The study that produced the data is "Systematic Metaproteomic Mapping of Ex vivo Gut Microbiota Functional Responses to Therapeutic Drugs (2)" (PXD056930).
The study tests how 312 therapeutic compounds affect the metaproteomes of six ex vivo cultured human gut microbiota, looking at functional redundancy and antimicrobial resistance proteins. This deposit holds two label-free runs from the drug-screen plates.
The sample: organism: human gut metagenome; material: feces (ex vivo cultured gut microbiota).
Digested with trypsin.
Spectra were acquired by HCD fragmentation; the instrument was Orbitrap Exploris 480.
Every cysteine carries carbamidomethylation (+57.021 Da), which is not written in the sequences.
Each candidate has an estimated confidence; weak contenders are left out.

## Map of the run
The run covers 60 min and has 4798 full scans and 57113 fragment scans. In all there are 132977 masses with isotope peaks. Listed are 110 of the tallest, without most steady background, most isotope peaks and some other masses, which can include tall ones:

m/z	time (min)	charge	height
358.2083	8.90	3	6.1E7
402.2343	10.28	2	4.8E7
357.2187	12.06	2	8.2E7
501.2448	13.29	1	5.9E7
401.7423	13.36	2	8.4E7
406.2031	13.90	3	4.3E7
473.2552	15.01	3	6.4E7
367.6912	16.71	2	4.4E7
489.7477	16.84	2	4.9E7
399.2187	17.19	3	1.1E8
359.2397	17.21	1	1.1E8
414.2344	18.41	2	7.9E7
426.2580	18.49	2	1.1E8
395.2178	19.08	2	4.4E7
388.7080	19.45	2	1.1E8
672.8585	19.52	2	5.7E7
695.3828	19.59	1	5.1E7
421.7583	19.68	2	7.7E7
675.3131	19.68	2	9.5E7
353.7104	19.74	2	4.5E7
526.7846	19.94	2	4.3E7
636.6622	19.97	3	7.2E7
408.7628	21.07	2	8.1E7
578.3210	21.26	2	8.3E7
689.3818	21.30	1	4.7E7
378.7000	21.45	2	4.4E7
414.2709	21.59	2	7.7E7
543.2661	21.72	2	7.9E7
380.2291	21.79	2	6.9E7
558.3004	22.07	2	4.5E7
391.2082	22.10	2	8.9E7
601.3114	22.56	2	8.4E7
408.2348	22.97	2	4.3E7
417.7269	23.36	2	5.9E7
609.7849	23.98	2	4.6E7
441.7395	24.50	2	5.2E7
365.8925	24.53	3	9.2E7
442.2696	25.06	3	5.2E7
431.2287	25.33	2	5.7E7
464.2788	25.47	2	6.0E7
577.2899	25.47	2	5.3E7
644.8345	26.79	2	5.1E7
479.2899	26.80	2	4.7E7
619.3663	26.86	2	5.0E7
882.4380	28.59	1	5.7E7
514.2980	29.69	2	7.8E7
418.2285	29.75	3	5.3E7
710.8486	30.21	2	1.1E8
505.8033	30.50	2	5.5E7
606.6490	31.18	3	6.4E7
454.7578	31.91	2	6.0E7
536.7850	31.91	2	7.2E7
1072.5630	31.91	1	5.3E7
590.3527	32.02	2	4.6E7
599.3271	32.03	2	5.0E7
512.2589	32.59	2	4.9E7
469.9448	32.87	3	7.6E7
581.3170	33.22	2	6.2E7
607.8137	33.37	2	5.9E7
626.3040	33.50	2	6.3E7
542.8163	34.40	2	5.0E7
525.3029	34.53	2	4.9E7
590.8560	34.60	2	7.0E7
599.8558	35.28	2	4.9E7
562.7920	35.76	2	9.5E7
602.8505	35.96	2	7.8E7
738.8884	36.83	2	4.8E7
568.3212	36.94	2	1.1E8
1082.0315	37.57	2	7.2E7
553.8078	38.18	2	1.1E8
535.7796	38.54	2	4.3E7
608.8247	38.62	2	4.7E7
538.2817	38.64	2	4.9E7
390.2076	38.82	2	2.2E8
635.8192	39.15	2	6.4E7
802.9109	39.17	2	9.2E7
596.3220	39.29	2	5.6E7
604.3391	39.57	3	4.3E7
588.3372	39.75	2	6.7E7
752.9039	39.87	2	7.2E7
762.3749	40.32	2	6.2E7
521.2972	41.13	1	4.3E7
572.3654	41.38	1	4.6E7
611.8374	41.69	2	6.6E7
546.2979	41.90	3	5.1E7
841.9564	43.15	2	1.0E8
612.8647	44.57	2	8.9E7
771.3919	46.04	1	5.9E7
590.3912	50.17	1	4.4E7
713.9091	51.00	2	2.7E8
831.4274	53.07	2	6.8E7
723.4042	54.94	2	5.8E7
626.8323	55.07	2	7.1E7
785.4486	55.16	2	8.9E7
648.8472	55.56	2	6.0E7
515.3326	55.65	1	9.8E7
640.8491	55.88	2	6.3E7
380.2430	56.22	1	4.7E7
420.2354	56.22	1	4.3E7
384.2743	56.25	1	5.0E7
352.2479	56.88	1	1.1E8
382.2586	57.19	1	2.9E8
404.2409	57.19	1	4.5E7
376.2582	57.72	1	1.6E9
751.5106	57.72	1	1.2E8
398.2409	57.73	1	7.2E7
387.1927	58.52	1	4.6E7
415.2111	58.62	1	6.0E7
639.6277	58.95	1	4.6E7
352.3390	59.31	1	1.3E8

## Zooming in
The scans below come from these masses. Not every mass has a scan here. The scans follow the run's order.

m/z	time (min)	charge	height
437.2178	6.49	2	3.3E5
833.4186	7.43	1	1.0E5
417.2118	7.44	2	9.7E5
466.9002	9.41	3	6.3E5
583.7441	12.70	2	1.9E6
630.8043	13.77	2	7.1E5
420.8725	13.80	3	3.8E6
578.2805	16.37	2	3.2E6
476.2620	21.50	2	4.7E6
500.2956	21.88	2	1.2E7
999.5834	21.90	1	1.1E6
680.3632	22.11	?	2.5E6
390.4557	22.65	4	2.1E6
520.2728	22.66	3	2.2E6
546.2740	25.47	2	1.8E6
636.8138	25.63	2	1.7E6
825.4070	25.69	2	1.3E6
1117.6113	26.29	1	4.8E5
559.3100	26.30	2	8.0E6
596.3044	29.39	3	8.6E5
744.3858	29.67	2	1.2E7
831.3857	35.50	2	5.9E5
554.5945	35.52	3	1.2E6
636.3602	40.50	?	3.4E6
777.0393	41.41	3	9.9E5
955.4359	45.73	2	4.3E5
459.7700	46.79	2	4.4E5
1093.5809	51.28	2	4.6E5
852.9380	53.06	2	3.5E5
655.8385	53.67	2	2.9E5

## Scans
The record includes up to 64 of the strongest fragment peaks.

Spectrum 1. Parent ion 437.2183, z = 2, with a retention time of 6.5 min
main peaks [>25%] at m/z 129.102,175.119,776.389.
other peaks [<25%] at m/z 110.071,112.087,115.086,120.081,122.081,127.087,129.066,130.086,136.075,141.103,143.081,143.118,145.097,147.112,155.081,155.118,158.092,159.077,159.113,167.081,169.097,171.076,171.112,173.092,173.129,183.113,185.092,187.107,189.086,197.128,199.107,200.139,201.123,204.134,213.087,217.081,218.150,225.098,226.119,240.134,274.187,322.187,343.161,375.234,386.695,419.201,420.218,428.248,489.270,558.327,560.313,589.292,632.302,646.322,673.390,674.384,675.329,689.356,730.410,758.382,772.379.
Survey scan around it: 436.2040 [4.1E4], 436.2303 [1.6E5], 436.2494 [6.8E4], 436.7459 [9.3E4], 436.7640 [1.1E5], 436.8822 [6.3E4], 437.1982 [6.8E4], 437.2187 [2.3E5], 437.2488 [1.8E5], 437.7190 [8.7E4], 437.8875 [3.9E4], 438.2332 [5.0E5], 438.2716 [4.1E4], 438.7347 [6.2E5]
Top hit: TPDAEAAAK
How sure: confident
Other possibilities: n/a
Ion assignments: y1 at 147.112; y2 at 218.150; y5 at 489.270; y7 at 675.329; y8 at 772.379; y8^2 at 386.695; b2 at 199.107; y1-H2O at 129.102; y1-NH3 at 130.086; y2-H2O at 200.139; y2-NH3 at 201.123; a2 at 171.112; int AEAA at 343.161

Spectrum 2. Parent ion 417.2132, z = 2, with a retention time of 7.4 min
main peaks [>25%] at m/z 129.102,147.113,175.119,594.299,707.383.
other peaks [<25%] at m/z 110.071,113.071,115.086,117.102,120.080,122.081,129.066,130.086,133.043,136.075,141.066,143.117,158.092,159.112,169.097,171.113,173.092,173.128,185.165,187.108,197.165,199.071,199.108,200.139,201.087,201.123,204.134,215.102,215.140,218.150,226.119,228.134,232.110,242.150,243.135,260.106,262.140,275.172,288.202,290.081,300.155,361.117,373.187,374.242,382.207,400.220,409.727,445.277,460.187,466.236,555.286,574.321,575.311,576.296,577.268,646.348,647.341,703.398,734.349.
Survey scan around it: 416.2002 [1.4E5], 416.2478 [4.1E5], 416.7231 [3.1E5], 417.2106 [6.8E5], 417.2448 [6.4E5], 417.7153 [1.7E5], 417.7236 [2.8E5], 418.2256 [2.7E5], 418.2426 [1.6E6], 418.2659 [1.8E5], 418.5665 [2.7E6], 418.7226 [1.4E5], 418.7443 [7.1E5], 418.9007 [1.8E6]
Top hit: VCEAVAGK
How sure: confident
Other possibilities: n/a
Ion assignments: y1 at 147.113; y2 at 204.134; y3 at 275.172; y4 at 374.242; y5 at 445.277; y6 at 574.321; y7 at 734.349; b2 at 260.106; b4 at 460.187; y1-H2O at 129.102; y1-NH3 at 130.086; y2-NH3 at 187.108; a2 at 232.110; immonium C(cam) at 133.043

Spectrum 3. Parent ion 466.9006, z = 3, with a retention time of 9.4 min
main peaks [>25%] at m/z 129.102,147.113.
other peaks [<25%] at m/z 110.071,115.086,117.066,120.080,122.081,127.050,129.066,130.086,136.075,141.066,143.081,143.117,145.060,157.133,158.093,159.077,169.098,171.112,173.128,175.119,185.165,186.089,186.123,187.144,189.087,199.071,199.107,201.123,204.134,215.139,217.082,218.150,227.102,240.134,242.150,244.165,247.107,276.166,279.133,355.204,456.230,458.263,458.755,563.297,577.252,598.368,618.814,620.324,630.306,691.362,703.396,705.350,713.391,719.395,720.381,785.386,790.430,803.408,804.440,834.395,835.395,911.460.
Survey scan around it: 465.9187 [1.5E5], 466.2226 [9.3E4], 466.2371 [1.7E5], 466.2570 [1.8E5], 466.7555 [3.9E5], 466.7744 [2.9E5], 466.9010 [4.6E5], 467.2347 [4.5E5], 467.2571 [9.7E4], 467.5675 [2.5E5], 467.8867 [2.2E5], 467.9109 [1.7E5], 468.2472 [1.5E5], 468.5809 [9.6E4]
Top hit: SGETIDIVDHQGK
How sure: fairly confident
Other possibilities: n/a
Ion assignments: y1 at 147.113; y2 at 204.134; y8 at 911.460; y8^2 at 456.230; y10^2 at 563.297; b2 at 145.060; y1-H2O at 129.102; y1-NH3 at 130.086; y2-H2O at 186.123; y11-H2O^2 at 618.814; b2-H2O at 127.050; a2 at 117.066; immonium H at 110.071

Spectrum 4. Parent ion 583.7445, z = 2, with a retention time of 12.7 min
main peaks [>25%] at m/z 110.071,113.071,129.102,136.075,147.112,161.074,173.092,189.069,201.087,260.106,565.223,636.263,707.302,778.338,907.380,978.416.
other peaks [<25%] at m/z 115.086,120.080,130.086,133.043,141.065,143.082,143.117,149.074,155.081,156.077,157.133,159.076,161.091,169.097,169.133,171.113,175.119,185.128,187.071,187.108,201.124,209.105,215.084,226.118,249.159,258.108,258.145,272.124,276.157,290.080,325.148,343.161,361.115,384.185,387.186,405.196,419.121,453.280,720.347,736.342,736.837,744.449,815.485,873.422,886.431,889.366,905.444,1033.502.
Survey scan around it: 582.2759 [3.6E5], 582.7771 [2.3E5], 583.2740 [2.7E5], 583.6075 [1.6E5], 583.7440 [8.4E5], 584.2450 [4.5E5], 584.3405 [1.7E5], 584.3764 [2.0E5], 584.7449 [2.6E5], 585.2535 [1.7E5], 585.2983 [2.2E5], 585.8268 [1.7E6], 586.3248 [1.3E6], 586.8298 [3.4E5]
Top hit: GMAEAAACEEK
How sure: confident
Other possibilities: n/a
Ion assignments: y1 at 147.112; y2 at 276.157; y3 at 405.196; y4 at 565.223; y5 at 636.263; y6 at 707.302; y7 at 778.338; y8 at 907.380; y9 at 978.416; b2 at 189.069; b3 at 260.106; y1-H2O at 129.102; y1-NH3 at 130.086; y2-H2O at 258.145; y3-H2O at 387.186; y8-H2O at 889.366; a2 at 161.074; int AA-CO at 115.086; int AA at 143.082; int AE-CO at 173.092; int AE at 201.087; int AEA at 272.124; int CE at 290.080; int AEAA at 343.161; int ACE at 361.115; int CEE at 419.121; immonium C(cam) at 133.043

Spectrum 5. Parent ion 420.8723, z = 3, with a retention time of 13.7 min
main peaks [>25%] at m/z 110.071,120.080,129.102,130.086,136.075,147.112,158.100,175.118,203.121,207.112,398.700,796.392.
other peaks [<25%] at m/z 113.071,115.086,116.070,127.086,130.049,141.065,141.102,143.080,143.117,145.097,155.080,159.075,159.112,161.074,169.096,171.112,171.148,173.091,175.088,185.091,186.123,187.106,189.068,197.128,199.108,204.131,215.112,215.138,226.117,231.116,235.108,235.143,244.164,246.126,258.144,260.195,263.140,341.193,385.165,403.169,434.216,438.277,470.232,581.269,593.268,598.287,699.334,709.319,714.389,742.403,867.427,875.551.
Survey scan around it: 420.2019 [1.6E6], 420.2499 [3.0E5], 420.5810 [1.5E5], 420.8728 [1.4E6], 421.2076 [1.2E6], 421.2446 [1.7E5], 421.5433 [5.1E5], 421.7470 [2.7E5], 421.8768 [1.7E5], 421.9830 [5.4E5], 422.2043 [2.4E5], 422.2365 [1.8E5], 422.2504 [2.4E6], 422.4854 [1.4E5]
Top hit: MVYAPTQEHGK
How sure: confident
Other possibilities: n/a
Ion assignments: y1 at 147.112; y2 at 204.131; y3 at 341.193; y4 at 470.232; y5 at 598.287; y6 at 699.334; y7 at 796.392; y7^2 at 398.700; y8 at 867.427; y8^2 at 434.216; b2 at 231.116; y1-H2O at 129.102; y1-NH3 at 130.086; y2-H2O at 186.123; y2-NH3 at 187.106; y5-NH3 at 581.269; a2 at 203.121; int AP-CO at 141.102; int AP at 169.096; int PT-CO at 171.112; int PT at 199.108; int YA-CO at 207.112; int YA at 235.108; int VY-CO at 235.143; int VY at 263.140; int PTQEH at 593.268; immonium H at 110.071; immonium Y at 136.075

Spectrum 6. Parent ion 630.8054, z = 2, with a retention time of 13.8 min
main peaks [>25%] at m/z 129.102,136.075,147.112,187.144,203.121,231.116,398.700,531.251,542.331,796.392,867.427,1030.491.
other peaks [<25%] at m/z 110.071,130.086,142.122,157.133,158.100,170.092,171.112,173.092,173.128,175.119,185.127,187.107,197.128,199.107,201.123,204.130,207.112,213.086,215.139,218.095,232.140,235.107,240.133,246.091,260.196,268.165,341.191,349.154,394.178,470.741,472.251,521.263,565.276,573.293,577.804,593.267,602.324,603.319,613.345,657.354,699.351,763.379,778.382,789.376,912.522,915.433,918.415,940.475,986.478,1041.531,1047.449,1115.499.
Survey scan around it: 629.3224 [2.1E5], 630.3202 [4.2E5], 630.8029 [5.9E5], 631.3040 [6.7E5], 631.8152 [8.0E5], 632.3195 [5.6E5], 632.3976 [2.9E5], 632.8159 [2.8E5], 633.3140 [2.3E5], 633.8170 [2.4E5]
The same neutral mass as scan 5, at another charge and at about the same time. The peaks in common include that scan's b2, y1, y3, y7, y7^2 and y8.
Top hit: MVYAPTQEHGK
How sure: confident
Other possibilities: n/a
Ion assignments: y1 at 147.112; y3 at 341.191; y7 at 796.392; y7^2 at 398.700; y8 at 867.427; y9 at 1030.491; b2 at 231.116; b3 at 394.178; y1-H2O at 129.102; y1-NH3 at 130.086; y2-NH3 at 187.107; y7-H2O at 778.382; a2 at 203.121; int PT-CO at 171.112; int PT at 199.107; int YA-CO at 207.112; int YA at 235.107; int PTQEH at 593.267; immonium H at 110.071; immonium Y at 136.075

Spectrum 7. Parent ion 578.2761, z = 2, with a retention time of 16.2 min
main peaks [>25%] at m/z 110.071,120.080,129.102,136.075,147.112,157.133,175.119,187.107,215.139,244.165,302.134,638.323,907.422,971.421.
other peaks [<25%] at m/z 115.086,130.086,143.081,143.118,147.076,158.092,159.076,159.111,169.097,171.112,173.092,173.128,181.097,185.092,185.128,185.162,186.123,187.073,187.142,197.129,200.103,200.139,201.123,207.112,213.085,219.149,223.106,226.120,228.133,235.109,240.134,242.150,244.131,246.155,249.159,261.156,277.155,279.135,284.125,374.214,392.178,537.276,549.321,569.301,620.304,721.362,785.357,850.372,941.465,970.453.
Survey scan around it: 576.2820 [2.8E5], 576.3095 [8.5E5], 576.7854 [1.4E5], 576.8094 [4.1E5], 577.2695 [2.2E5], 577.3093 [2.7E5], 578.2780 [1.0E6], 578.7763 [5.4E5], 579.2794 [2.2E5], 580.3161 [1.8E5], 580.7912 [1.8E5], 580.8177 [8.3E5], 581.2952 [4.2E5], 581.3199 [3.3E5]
Top hit: AIGEM[Oxidation]TYGAAR
How sure: confident
Other possibilities: n/a
Ion assignments: y1 at 175.119; y2 at 246.155; y4 at 374.214; y5 at 537.276; y6 at 638.323; y7 at 785.357; y9 at 971.421; b2 at 185.128; b3 at 242.150; y1-NH3 at 158.092; y7-CH4SO at 721.362; y9-CH4SO at 907.422; a2 at 157.133; int GAA at 200.103; immonium Y at 136.075

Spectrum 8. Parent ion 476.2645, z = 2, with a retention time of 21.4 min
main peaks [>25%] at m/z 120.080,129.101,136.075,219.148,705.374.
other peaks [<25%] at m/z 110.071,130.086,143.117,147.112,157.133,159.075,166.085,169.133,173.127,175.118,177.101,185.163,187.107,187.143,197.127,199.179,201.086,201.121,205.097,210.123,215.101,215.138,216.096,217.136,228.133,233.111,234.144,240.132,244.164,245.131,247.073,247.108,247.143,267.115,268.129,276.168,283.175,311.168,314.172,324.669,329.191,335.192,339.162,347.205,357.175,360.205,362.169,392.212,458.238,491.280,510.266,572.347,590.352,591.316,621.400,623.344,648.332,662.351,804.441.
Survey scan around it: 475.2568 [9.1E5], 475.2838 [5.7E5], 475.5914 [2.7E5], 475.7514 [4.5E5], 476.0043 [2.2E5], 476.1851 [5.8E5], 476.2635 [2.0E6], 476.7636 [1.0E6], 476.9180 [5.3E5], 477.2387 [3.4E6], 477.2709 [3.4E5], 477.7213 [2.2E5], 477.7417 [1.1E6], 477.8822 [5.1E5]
Top hit: FVDVVGTSK
How sure: fairly confident
Other possibilities: n/a
Ion assignments: y1 at 147.112; y2 at 234.144; y3 at 335.192; y4 at 392.212; y5 at 491.280; y6 at 590.352; y7 at 705.374; y8 at 804.441; b2 at 247.143; b3 at 362.169; y1-H2O at 129.101; y1-NH3 at 130.086; a2 at 219.148; int VDV at 314.172; immonium F at 120.080

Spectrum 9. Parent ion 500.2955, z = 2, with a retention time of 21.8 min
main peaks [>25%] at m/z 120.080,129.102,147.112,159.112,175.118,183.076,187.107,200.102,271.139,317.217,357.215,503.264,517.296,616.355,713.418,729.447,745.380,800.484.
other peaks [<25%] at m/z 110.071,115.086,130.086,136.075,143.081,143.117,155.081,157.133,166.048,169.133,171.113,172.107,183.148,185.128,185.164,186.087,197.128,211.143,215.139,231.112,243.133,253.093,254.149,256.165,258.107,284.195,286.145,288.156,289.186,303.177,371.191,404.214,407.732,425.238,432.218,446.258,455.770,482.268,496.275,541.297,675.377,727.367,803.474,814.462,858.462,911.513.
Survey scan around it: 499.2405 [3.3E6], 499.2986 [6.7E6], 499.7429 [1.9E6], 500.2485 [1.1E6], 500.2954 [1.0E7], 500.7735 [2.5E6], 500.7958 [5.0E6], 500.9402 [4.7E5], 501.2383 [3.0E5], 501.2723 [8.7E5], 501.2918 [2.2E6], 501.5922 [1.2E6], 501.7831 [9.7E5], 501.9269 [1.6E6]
Top hit: AQAIVAEGLK
How sure: confident
Other possibilities: n/a
Ion assignments: y1 at 147.112; y3 at 317.217; y4 at 446.258; y5 at 517.296; y7 at 729.447; y8 at 800.484; b2 at 200.102; b3 at 271.139; y1-H2O at 129.102; y1-NH3 at 130.086; y9-NH3 at 911.513; y9-H2O^2 at 455.770; b2-NH3 at 183.076; a2 at 172.107; int AEG at 258.107; int AIV at 284.195; int AEGL at 371.191

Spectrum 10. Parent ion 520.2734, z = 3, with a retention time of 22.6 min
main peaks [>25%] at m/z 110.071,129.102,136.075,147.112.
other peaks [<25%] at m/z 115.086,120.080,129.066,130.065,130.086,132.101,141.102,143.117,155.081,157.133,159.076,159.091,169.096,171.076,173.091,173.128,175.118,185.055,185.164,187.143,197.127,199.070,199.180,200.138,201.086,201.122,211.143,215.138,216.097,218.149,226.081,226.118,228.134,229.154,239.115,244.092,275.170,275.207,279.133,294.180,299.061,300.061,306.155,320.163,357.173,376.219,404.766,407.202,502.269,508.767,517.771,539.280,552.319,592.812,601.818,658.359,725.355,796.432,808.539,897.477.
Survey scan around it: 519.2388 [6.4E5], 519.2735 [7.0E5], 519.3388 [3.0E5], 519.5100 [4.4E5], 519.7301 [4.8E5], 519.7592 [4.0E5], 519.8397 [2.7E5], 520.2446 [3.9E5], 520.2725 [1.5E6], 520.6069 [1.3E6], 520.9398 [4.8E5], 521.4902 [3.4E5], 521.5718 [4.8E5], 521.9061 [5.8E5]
Top hit: NELPAHTPFGGYKK
How sure: confident
Other possibilities: n/a
Ion assignments: y1 at 147.112; y2 at 275.207; y7 at 796.432; y8 at 897.477; y9^2 at 517.771; y11^2 at 601.818; y12^2 at 658.359; b2 at 244.092; b3 at 357.173; y1-H2O at 129.102; y1-NH3 at 130.086; y9-H2O^2 at 508.767; y11-H2O^2 at 592.812; b2-H2O at 226.081; a2 at 216.097; int PA-CO at 141.102; int PA at 169.096; int LP at 211.143; int HT at 239.115; int PAH at 306.155; int PAHT at 407.202; immonium H at 110.071; immonium F at 120.080; immonium Y at 136.075

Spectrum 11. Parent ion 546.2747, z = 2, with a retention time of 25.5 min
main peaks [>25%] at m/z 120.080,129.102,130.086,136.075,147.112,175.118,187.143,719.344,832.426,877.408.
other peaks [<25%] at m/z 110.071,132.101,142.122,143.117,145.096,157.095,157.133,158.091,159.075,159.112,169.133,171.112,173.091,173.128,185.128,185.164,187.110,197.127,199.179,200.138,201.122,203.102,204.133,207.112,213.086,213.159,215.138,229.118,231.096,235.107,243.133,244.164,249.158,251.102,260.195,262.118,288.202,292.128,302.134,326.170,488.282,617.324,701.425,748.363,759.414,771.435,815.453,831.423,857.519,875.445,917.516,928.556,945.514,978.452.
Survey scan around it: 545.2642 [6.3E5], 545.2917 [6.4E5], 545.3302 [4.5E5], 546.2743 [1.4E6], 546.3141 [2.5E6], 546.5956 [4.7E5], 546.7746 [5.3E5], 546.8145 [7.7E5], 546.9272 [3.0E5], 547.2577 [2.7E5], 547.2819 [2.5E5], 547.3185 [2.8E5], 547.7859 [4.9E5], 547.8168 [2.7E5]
Top hit: LQ[Deamidated]TMEAELR
How sure: fairly confident
Other possibilities: n/a
Ion assignments: y1 at 175.118; y2 at 288.202; y4 at 488.282; y5 at 617.324; y6 at 748.363; y8 at 978.452; b2 at 243.133; y1-NH3 at 158.091; b3-H2O at 326.170; a2 at 215.138

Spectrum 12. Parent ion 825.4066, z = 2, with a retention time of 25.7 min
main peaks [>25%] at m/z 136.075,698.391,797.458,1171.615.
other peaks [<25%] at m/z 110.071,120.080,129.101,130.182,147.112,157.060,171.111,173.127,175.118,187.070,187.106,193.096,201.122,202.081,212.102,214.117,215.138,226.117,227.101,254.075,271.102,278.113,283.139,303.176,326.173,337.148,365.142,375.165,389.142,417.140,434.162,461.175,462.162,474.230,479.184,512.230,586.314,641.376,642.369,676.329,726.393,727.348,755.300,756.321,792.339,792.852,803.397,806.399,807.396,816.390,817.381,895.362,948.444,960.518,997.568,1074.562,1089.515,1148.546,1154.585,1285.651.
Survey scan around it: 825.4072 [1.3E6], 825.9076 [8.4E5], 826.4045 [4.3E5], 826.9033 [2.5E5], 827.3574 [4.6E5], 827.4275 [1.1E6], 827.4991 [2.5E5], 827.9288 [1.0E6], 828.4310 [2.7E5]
Top hit: SGGYNPNYVGPQIQR
How sure: confident
Other possibilities: n/a
Ion assignments: y1 at 175.118; y2 at 303.176; y5 at 641.376; y6 at 698.391; y7 at 797.458; y8 at 960.518; y9 at 1074.562; y10 at 1171.615; y10^2 at 586.314; y11 at 1285.651; b3 at 202.081; b4 at 365.142; b5 at 479.184; y10-NH3 at 1154.585; b5-H2O at 461.175; b5-NH3 at 462.162; a4 at 337.148; prec-H2O^2 at 816.390; int NP at 212.102; int PQ at 226.117; int YN at 278.113; int GPQ at 283.139; int YNP at 375.165; int PNYV at 474.230; immonium Y at 136.075

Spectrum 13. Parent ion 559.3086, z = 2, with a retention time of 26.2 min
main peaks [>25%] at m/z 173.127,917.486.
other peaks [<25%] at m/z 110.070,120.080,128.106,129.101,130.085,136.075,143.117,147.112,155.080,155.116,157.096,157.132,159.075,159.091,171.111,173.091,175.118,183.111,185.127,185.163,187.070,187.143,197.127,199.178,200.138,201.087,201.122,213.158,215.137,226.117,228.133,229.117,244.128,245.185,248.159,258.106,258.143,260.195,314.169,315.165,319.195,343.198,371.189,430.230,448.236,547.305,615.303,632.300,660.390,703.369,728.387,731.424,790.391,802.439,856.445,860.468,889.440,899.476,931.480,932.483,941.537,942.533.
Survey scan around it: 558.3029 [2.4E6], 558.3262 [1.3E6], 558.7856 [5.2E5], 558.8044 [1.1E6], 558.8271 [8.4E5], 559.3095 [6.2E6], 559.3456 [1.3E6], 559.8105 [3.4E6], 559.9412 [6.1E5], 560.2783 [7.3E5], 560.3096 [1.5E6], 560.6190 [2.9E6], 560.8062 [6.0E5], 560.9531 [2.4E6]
Top hit: TVGEAIVEATK
How sure: confident
Other possibilities: n/a
Ion assignments: y1 at 147.112; y2 at 248.159; y3 at 319.195; y4 at 448.236; y5 at 547.305; y6 at 660.390; y7 at 731.424; y8 at 860.468; y9 at 917.486; b2 at 201.122; b3 at 258.143; y1-H2O at 129.101; y1-NH3 at 130.085; y4-H2O at 430.230; y9-H2O at 899.476; b2-H2O at 183.111; a2 at 173.127; int AT-H2O at 155.080; int VG at 157.096; int AI-CO at 157.132; int GE-CO at 159.075; int AT at 173.091; int AI at 185.127; int IV-CO at 185.163; int GE at 187.070; int EA at 201.087; int IV at 213.158; int VE at 229.117; int GEA at 258.106; int EAI at 314.169; int GEAI at 371.189

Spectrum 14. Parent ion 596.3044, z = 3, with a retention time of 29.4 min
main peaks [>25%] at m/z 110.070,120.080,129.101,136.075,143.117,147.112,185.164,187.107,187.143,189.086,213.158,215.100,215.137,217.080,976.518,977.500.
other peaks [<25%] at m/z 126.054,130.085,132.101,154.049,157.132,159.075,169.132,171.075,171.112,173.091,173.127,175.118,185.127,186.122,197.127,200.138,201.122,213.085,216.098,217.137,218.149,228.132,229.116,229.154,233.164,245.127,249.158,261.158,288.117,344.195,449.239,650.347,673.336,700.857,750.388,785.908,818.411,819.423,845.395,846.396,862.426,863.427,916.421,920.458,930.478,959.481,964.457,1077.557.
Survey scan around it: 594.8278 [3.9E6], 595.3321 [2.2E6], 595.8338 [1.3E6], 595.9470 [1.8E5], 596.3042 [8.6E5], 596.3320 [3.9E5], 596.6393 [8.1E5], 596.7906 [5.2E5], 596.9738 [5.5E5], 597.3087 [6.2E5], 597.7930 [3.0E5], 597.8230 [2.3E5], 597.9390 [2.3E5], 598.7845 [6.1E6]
Top hit: SEAVGDQFEKIEHVAK
How sure: fairly confident
Other possibilities: n/a
Ion assignments: y1 at 147.112; y2 at 218.149; y12^2 at 700.857; y13^2 at 750.388; y14^2 at 785.908; b2 at 217.080; b3 at 288.117; y1-H2O at 129.101; y1-NH3 at 130.085; y2-H2O at 200.138; y2-NH3 at 201.122; a2 at 189.086; int AVG at 228.132; immonium H at 110.070; immonium F at 120.080

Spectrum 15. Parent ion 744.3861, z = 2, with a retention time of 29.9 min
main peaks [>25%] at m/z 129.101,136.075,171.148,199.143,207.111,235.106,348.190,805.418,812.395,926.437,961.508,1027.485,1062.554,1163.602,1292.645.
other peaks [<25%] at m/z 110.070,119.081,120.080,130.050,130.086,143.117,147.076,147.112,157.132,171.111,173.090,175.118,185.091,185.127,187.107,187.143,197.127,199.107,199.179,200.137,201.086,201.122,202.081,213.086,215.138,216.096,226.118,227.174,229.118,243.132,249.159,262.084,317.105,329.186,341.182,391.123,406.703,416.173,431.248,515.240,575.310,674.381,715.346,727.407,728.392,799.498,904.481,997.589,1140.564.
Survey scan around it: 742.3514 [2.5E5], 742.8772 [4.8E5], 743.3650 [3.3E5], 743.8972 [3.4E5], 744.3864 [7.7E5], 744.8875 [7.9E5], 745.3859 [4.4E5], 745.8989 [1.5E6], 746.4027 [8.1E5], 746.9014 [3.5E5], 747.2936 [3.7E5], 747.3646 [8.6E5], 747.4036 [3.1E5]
Top hit: SFLITNPGSNQGPR
How sure: confident
Other possibilities: n/a
Ion assignments: y1 at 175.118; y7 at 715.346; y8 at 812.395; y8^2 at 406.703; y9 at 926.437; y10 at 1027.485; y11 at 1140.564; b2 at 235.106; b3 at 348.190; a2 at 207.111; immonium F at 120.080

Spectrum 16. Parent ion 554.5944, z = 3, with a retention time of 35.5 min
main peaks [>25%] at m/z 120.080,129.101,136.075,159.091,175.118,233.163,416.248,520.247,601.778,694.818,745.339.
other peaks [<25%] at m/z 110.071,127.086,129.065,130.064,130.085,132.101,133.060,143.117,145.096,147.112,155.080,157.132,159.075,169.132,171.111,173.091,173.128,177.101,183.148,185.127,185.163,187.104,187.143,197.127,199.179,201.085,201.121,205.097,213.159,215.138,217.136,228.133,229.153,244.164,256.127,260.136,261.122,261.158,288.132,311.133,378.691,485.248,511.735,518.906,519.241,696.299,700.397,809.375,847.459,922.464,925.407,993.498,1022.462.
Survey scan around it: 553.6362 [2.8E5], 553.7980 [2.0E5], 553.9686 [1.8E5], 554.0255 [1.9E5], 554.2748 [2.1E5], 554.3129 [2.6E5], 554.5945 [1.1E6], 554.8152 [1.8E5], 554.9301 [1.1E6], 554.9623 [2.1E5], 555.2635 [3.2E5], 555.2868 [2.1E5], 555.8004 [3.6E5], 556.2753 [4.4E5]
Top hit: ATTWYPADRDYFR
How sure: confident
Other possibilities: n/a
Ion assignments: y1 at 175.118; y3 at 485.248; y5^2 at 378.691; y8^2 at 520.247; y9^2 at 601.778; y10^2 at 694.818; y11^2 at 745.339; b2 at 173.091; y7-NH3 at 925.407; y8-NH3 at 1022.462; y8-NH3^2 at 511.735; b2-H2O at 155.080; b3-H2O at 256.127; a2 at 145.096; int TW-CO at 260.136; int YP at 261.122; int TW at 288.132; immonium F at 120.080; immonium Y at 136.075; immonium W at 159.091

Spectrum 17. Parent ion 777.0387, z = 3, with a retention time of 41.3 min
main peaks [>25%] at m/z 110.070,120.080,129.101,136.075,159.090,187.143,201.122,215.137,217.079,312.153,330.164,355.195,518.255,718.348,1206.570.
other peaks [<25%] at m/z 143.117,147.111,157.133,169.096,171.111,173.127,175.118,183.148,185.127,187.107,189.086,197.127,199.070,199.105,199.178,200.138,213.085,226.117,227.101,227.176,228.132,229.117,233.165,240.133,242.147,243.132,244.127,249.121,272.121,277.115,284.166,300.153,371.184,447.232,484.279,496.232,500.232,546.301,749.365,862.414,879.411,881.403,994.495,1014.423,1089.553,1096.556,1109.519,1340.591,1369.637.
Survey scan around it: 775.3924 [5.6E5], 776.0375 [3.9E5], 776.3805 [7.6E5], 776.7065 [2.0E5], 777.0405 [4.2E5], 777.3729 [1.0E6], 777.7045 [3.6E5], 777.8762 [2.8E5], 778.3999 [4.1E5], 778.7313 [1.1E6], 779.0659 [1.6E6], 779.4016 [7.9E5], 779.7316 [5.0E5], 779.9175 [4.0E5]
Top hit: DTIFEPEKYPDLYGDVYHK
How sure: confident
Other possibilities: n/a
Ion assignments: y1 at 147.111; y2 at 284.166; y3 at 447.232; y4 at 546.301; y6 at 718.348; y7 at 881.403; y8 at 994.495; y9 at 1109.519; y10 at 1206.570; y11 at 1369.637; y12^2 at 749.365; y14^2 at 862.414; b2 at 217.079; b3 at 330.164; y1-H2O at 129.101; b2-H2O at 199.070; b3-H2O at 312.153; a2 at 189.086; int TI-CO at 187.143; int TI-H2O at 197.127; int EP-CO at 199.105; int DL-CO at 201.122; int PD at 213.085; int TI at 215.137; int EP at 227.101; int DL at 229.117; int FE-CO at 249.121; int GDV at 272.121; int FE at 277.115; int PEK at 355.195; int PEKY at 518.255; immonium H at 110.070; immonium F at 120.080; immonium Y at 136.075

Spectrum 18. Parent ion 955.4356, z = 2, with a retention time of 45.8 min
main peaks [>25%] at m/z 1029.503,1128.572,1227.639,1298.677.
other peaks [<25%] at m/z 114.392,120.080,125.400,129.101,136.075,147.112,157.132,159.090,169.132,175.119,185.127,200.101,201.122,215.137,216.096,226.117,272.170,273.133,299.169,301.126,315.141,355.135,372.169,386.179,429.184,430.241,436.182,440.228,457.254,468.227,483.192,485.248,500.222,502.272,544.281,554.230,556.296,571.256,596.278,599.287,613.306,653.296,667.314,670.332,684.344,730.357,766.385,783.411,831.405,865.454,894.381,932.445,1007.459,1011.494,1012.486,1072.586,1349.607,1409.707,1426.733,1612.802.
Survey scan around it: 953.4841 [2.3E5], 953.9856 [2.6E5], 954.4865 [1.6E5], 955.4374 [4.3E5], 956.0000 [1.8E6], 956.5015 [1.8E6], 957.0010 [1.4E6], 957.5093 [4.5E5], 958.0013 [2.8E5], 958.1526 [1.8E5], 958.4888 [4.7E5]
Top hit: none found

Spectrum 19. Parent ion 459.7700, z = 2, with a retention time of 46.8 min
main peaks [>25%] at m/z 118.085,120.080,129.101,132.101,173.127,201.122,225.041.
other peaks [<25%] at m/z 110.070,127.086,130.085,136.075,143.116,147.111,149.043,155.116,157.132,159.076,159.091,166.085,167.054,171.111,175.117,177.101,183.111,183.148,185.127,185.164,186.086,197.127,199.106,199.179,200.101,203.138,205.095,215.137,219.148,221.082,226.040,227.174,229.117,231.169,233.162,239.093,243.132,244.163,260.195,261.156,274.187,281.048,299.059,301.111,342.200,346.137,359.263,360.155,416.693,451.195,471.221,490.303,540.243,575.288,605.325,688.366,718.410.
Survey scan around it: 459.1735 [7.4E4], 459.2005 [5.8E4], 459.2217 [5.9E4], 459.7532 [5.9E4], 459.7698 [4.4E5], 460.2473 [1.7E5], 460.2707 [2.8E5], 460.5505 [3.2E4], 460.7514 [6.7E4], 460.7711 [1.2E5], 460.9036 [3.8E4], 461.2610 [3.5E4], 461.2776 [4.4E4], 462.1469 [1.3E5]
Top hit: SLLDMVIK
How sure: confident
Other possibilities: n/a
Ion assignments: y1 at 147.111; y2 at 260.195; y3 at 359.263; y4 at 490.303; y5 at 605.325; y6 at 718.410; b2 at 201.122; y1-H2O at 129.101; y1-NH3 at 130.085; b2-H2O at 183.111; a2 at 173.127; int LLD at 342.200; int DMV at 346.137; int LDM at 360.155

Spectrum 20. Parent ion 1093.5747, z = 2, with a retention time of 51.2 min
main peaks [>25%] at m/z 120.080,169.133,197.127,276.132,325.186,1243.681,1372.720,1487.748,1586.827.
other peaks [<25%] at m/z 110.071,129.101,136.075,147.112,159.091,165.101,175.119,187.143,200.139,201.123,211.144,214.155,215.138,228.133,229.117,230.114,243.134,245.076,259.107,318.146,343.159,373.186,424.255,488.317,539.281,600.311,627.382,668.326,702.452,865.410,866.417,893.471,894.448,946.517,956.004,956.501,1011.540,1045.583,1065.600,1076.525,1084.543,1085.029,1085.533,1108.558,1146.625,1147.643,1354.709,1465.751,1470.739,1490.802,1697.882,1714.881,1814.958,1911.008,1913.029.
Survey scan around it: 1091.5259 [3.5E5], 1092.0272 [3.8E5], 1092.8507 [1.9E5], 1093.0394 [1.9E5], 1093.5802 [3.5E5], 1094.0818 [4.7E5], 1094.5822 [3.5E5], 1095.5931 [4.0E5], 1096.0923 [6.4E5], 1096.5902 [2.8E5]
Top hit: FQPVQVDEPTVEDTISILR
How sure: confident
Other possibilities: n/a
Ion assignments: y1 at 175.119; y4 at 488.317; y6 at 702.452; y8 at 946.517; y9 at 1045.583; y10 at 1146.625; y11 at 1243.681; y12 at 1372.720; y13 at 1487.748; y14 at 1586.827; y15 at 1714.881; y17 at 1911.008; y17^2 at 956.004; b2 at 276.132; b3 at 373.186; b5 at 600.311; y12-H2O at 1354.709; y13-NH3 at 1470.739; b2-NH3 at 259.107; int PV-CO at 169.133; int TI-CO at 187.143; int PV at 197.127; int VQ-CO at 200.139; int TV at 201.123; int TI at 215.138; int VQ at 228.133; int VE at 229.117; int DE at 245.076; int QPV at 325.186; int QVD at 343.159; int PVQV at 424.255; int PVQVD at 539.281; int PVQVDE at 668.326; immonium F at 120.080; y17^2 iso1 at 956.501

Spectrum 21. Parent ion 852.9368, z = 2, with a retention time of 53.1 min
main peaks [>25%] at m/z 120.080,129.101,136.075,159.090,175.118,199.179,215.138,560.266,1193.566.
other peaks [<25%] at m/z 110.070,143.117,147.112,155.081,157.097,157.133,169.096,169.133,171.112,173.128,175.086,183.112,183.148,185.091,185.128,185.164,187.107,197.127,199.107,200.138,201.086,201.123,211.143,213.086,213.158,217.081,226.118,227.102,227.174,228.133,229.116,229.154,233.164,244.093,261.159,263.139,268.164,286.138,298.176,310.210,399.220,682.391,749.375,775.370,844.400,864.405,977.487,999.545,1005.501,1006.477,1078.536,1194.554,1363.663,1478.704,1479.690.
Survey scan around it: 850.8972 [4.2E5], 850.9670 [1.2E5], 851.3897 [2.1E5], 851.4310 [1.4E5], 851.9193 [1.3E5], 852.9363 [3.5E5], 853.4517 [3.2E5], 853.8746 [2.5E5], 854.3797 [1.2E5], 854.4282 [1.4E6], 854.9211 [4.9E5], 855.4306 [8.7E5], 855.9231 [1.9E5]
Top hit: LLDGLDTIDWTDSLK
How sure: confident
Other possibilities: n/a
Ion assignments: y1 at 147.112; y6 at 749.375; y7 at 864.405; y8 at 977.487; y9 at 1078.536; y10 at 1193.566; y12 at 1363.663; y13 at 1478.704; b2 at 227.174; b4 at 399.220; y1-H2O at 129.101; a2 at 199.179; int LDG at 286.138; immonium W at 159.090

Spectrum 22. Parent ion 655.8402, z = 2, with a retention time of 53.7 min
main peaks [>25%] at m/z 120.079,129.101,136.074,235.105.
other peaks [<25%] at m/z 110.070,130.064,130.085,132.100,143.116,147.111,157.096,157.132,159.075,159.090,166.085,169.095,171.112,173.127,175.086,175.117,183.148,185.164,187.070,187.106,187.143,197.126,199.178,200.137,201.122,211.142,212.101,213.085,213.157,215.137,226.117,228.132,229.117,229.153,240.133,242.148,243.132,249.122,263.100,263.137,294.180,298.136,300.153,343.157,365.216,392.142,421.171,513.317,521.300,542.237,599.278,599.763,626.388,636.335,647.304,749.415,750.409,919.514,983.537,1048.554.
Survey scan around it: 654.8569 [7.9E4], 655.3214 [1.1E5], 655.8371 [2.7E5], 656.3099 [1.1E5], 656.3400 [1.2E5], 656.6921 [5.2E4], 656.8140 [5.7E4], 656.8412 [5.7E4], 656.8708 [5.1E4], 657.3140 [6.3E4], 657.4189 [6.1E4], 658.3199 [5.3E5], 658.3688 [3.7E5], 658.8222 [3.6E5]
Top hit: DFEGLLDGVAFK
How sure: fairly confident
Other possibilities: n/a
Ion assignments: y1 at 147.111; y2 at 294.180; y3 at 365.216; y5 at 521.300; y6 at 636.335; y7 at 749.415; y9 at 919.514; y10 at 1048.554; b2 at 263.100; b3 at 392.142; y1-H2O at 129.101; y1-NH3 at 130.085; a2 at 235.105; prec-NH3^2 at 647.304; int GVA at 228.132; int EGL at 300.153; int DGVA at 343.157; immonium F at 120.079

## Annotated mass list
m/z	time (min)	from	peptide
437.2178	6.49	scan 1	TPDAEAAAK
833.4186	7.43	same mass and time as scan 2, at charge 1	VCEAVAGK
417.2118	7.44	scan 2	VCEAVAGK
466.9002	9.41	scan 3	SGETIDIVDHQGK
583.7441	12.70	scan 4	GMAEAAACEEK
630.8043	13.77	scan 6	MVYAPTQEHGK
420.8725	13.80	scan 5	MVYAPTQEHGK
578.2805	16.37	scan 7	AIGEM[Oxidation]TYGAAR
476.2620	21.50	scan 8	FVDVVGTSK
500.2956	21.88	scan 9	AQAIVAEGLK
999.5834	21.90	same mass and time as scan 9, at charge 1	AQAIVAEGLK
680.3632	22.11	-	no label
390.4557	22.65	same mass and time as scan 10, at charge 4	NELPAHTPFGGYKK
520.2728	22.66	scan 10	NELPAHTPFGGYKK
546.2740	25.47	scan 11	LQ[Deamidated]TMEAELR
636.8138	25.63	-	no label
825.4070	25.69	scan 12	SGGYNPNYVGPQIQR
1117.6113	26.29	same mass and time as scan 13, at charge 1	TVGEAIVEATK
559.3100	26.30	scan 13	TVGEAIVEATK
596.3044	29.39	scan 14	SEAVGDQFEKIEHVAK
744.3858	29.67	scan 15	SFLITNPGSNQGPR
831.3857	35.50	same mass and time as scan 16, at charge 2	ATTWYPADRDYFR
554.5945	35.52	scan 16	ATTWYPADRDYFR
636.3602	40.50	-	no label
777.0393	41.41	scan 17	DTIFEPEKYPDLYGDVYHK
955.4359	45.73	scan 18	no label
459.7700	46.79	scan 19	SLLDMVIK
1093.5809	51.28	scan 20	FQPVQVDEPTVEDTISILR
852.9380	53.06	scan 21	LLDGLDTIDWTDSLK
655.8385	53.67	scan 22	DFEGLLDGVAFK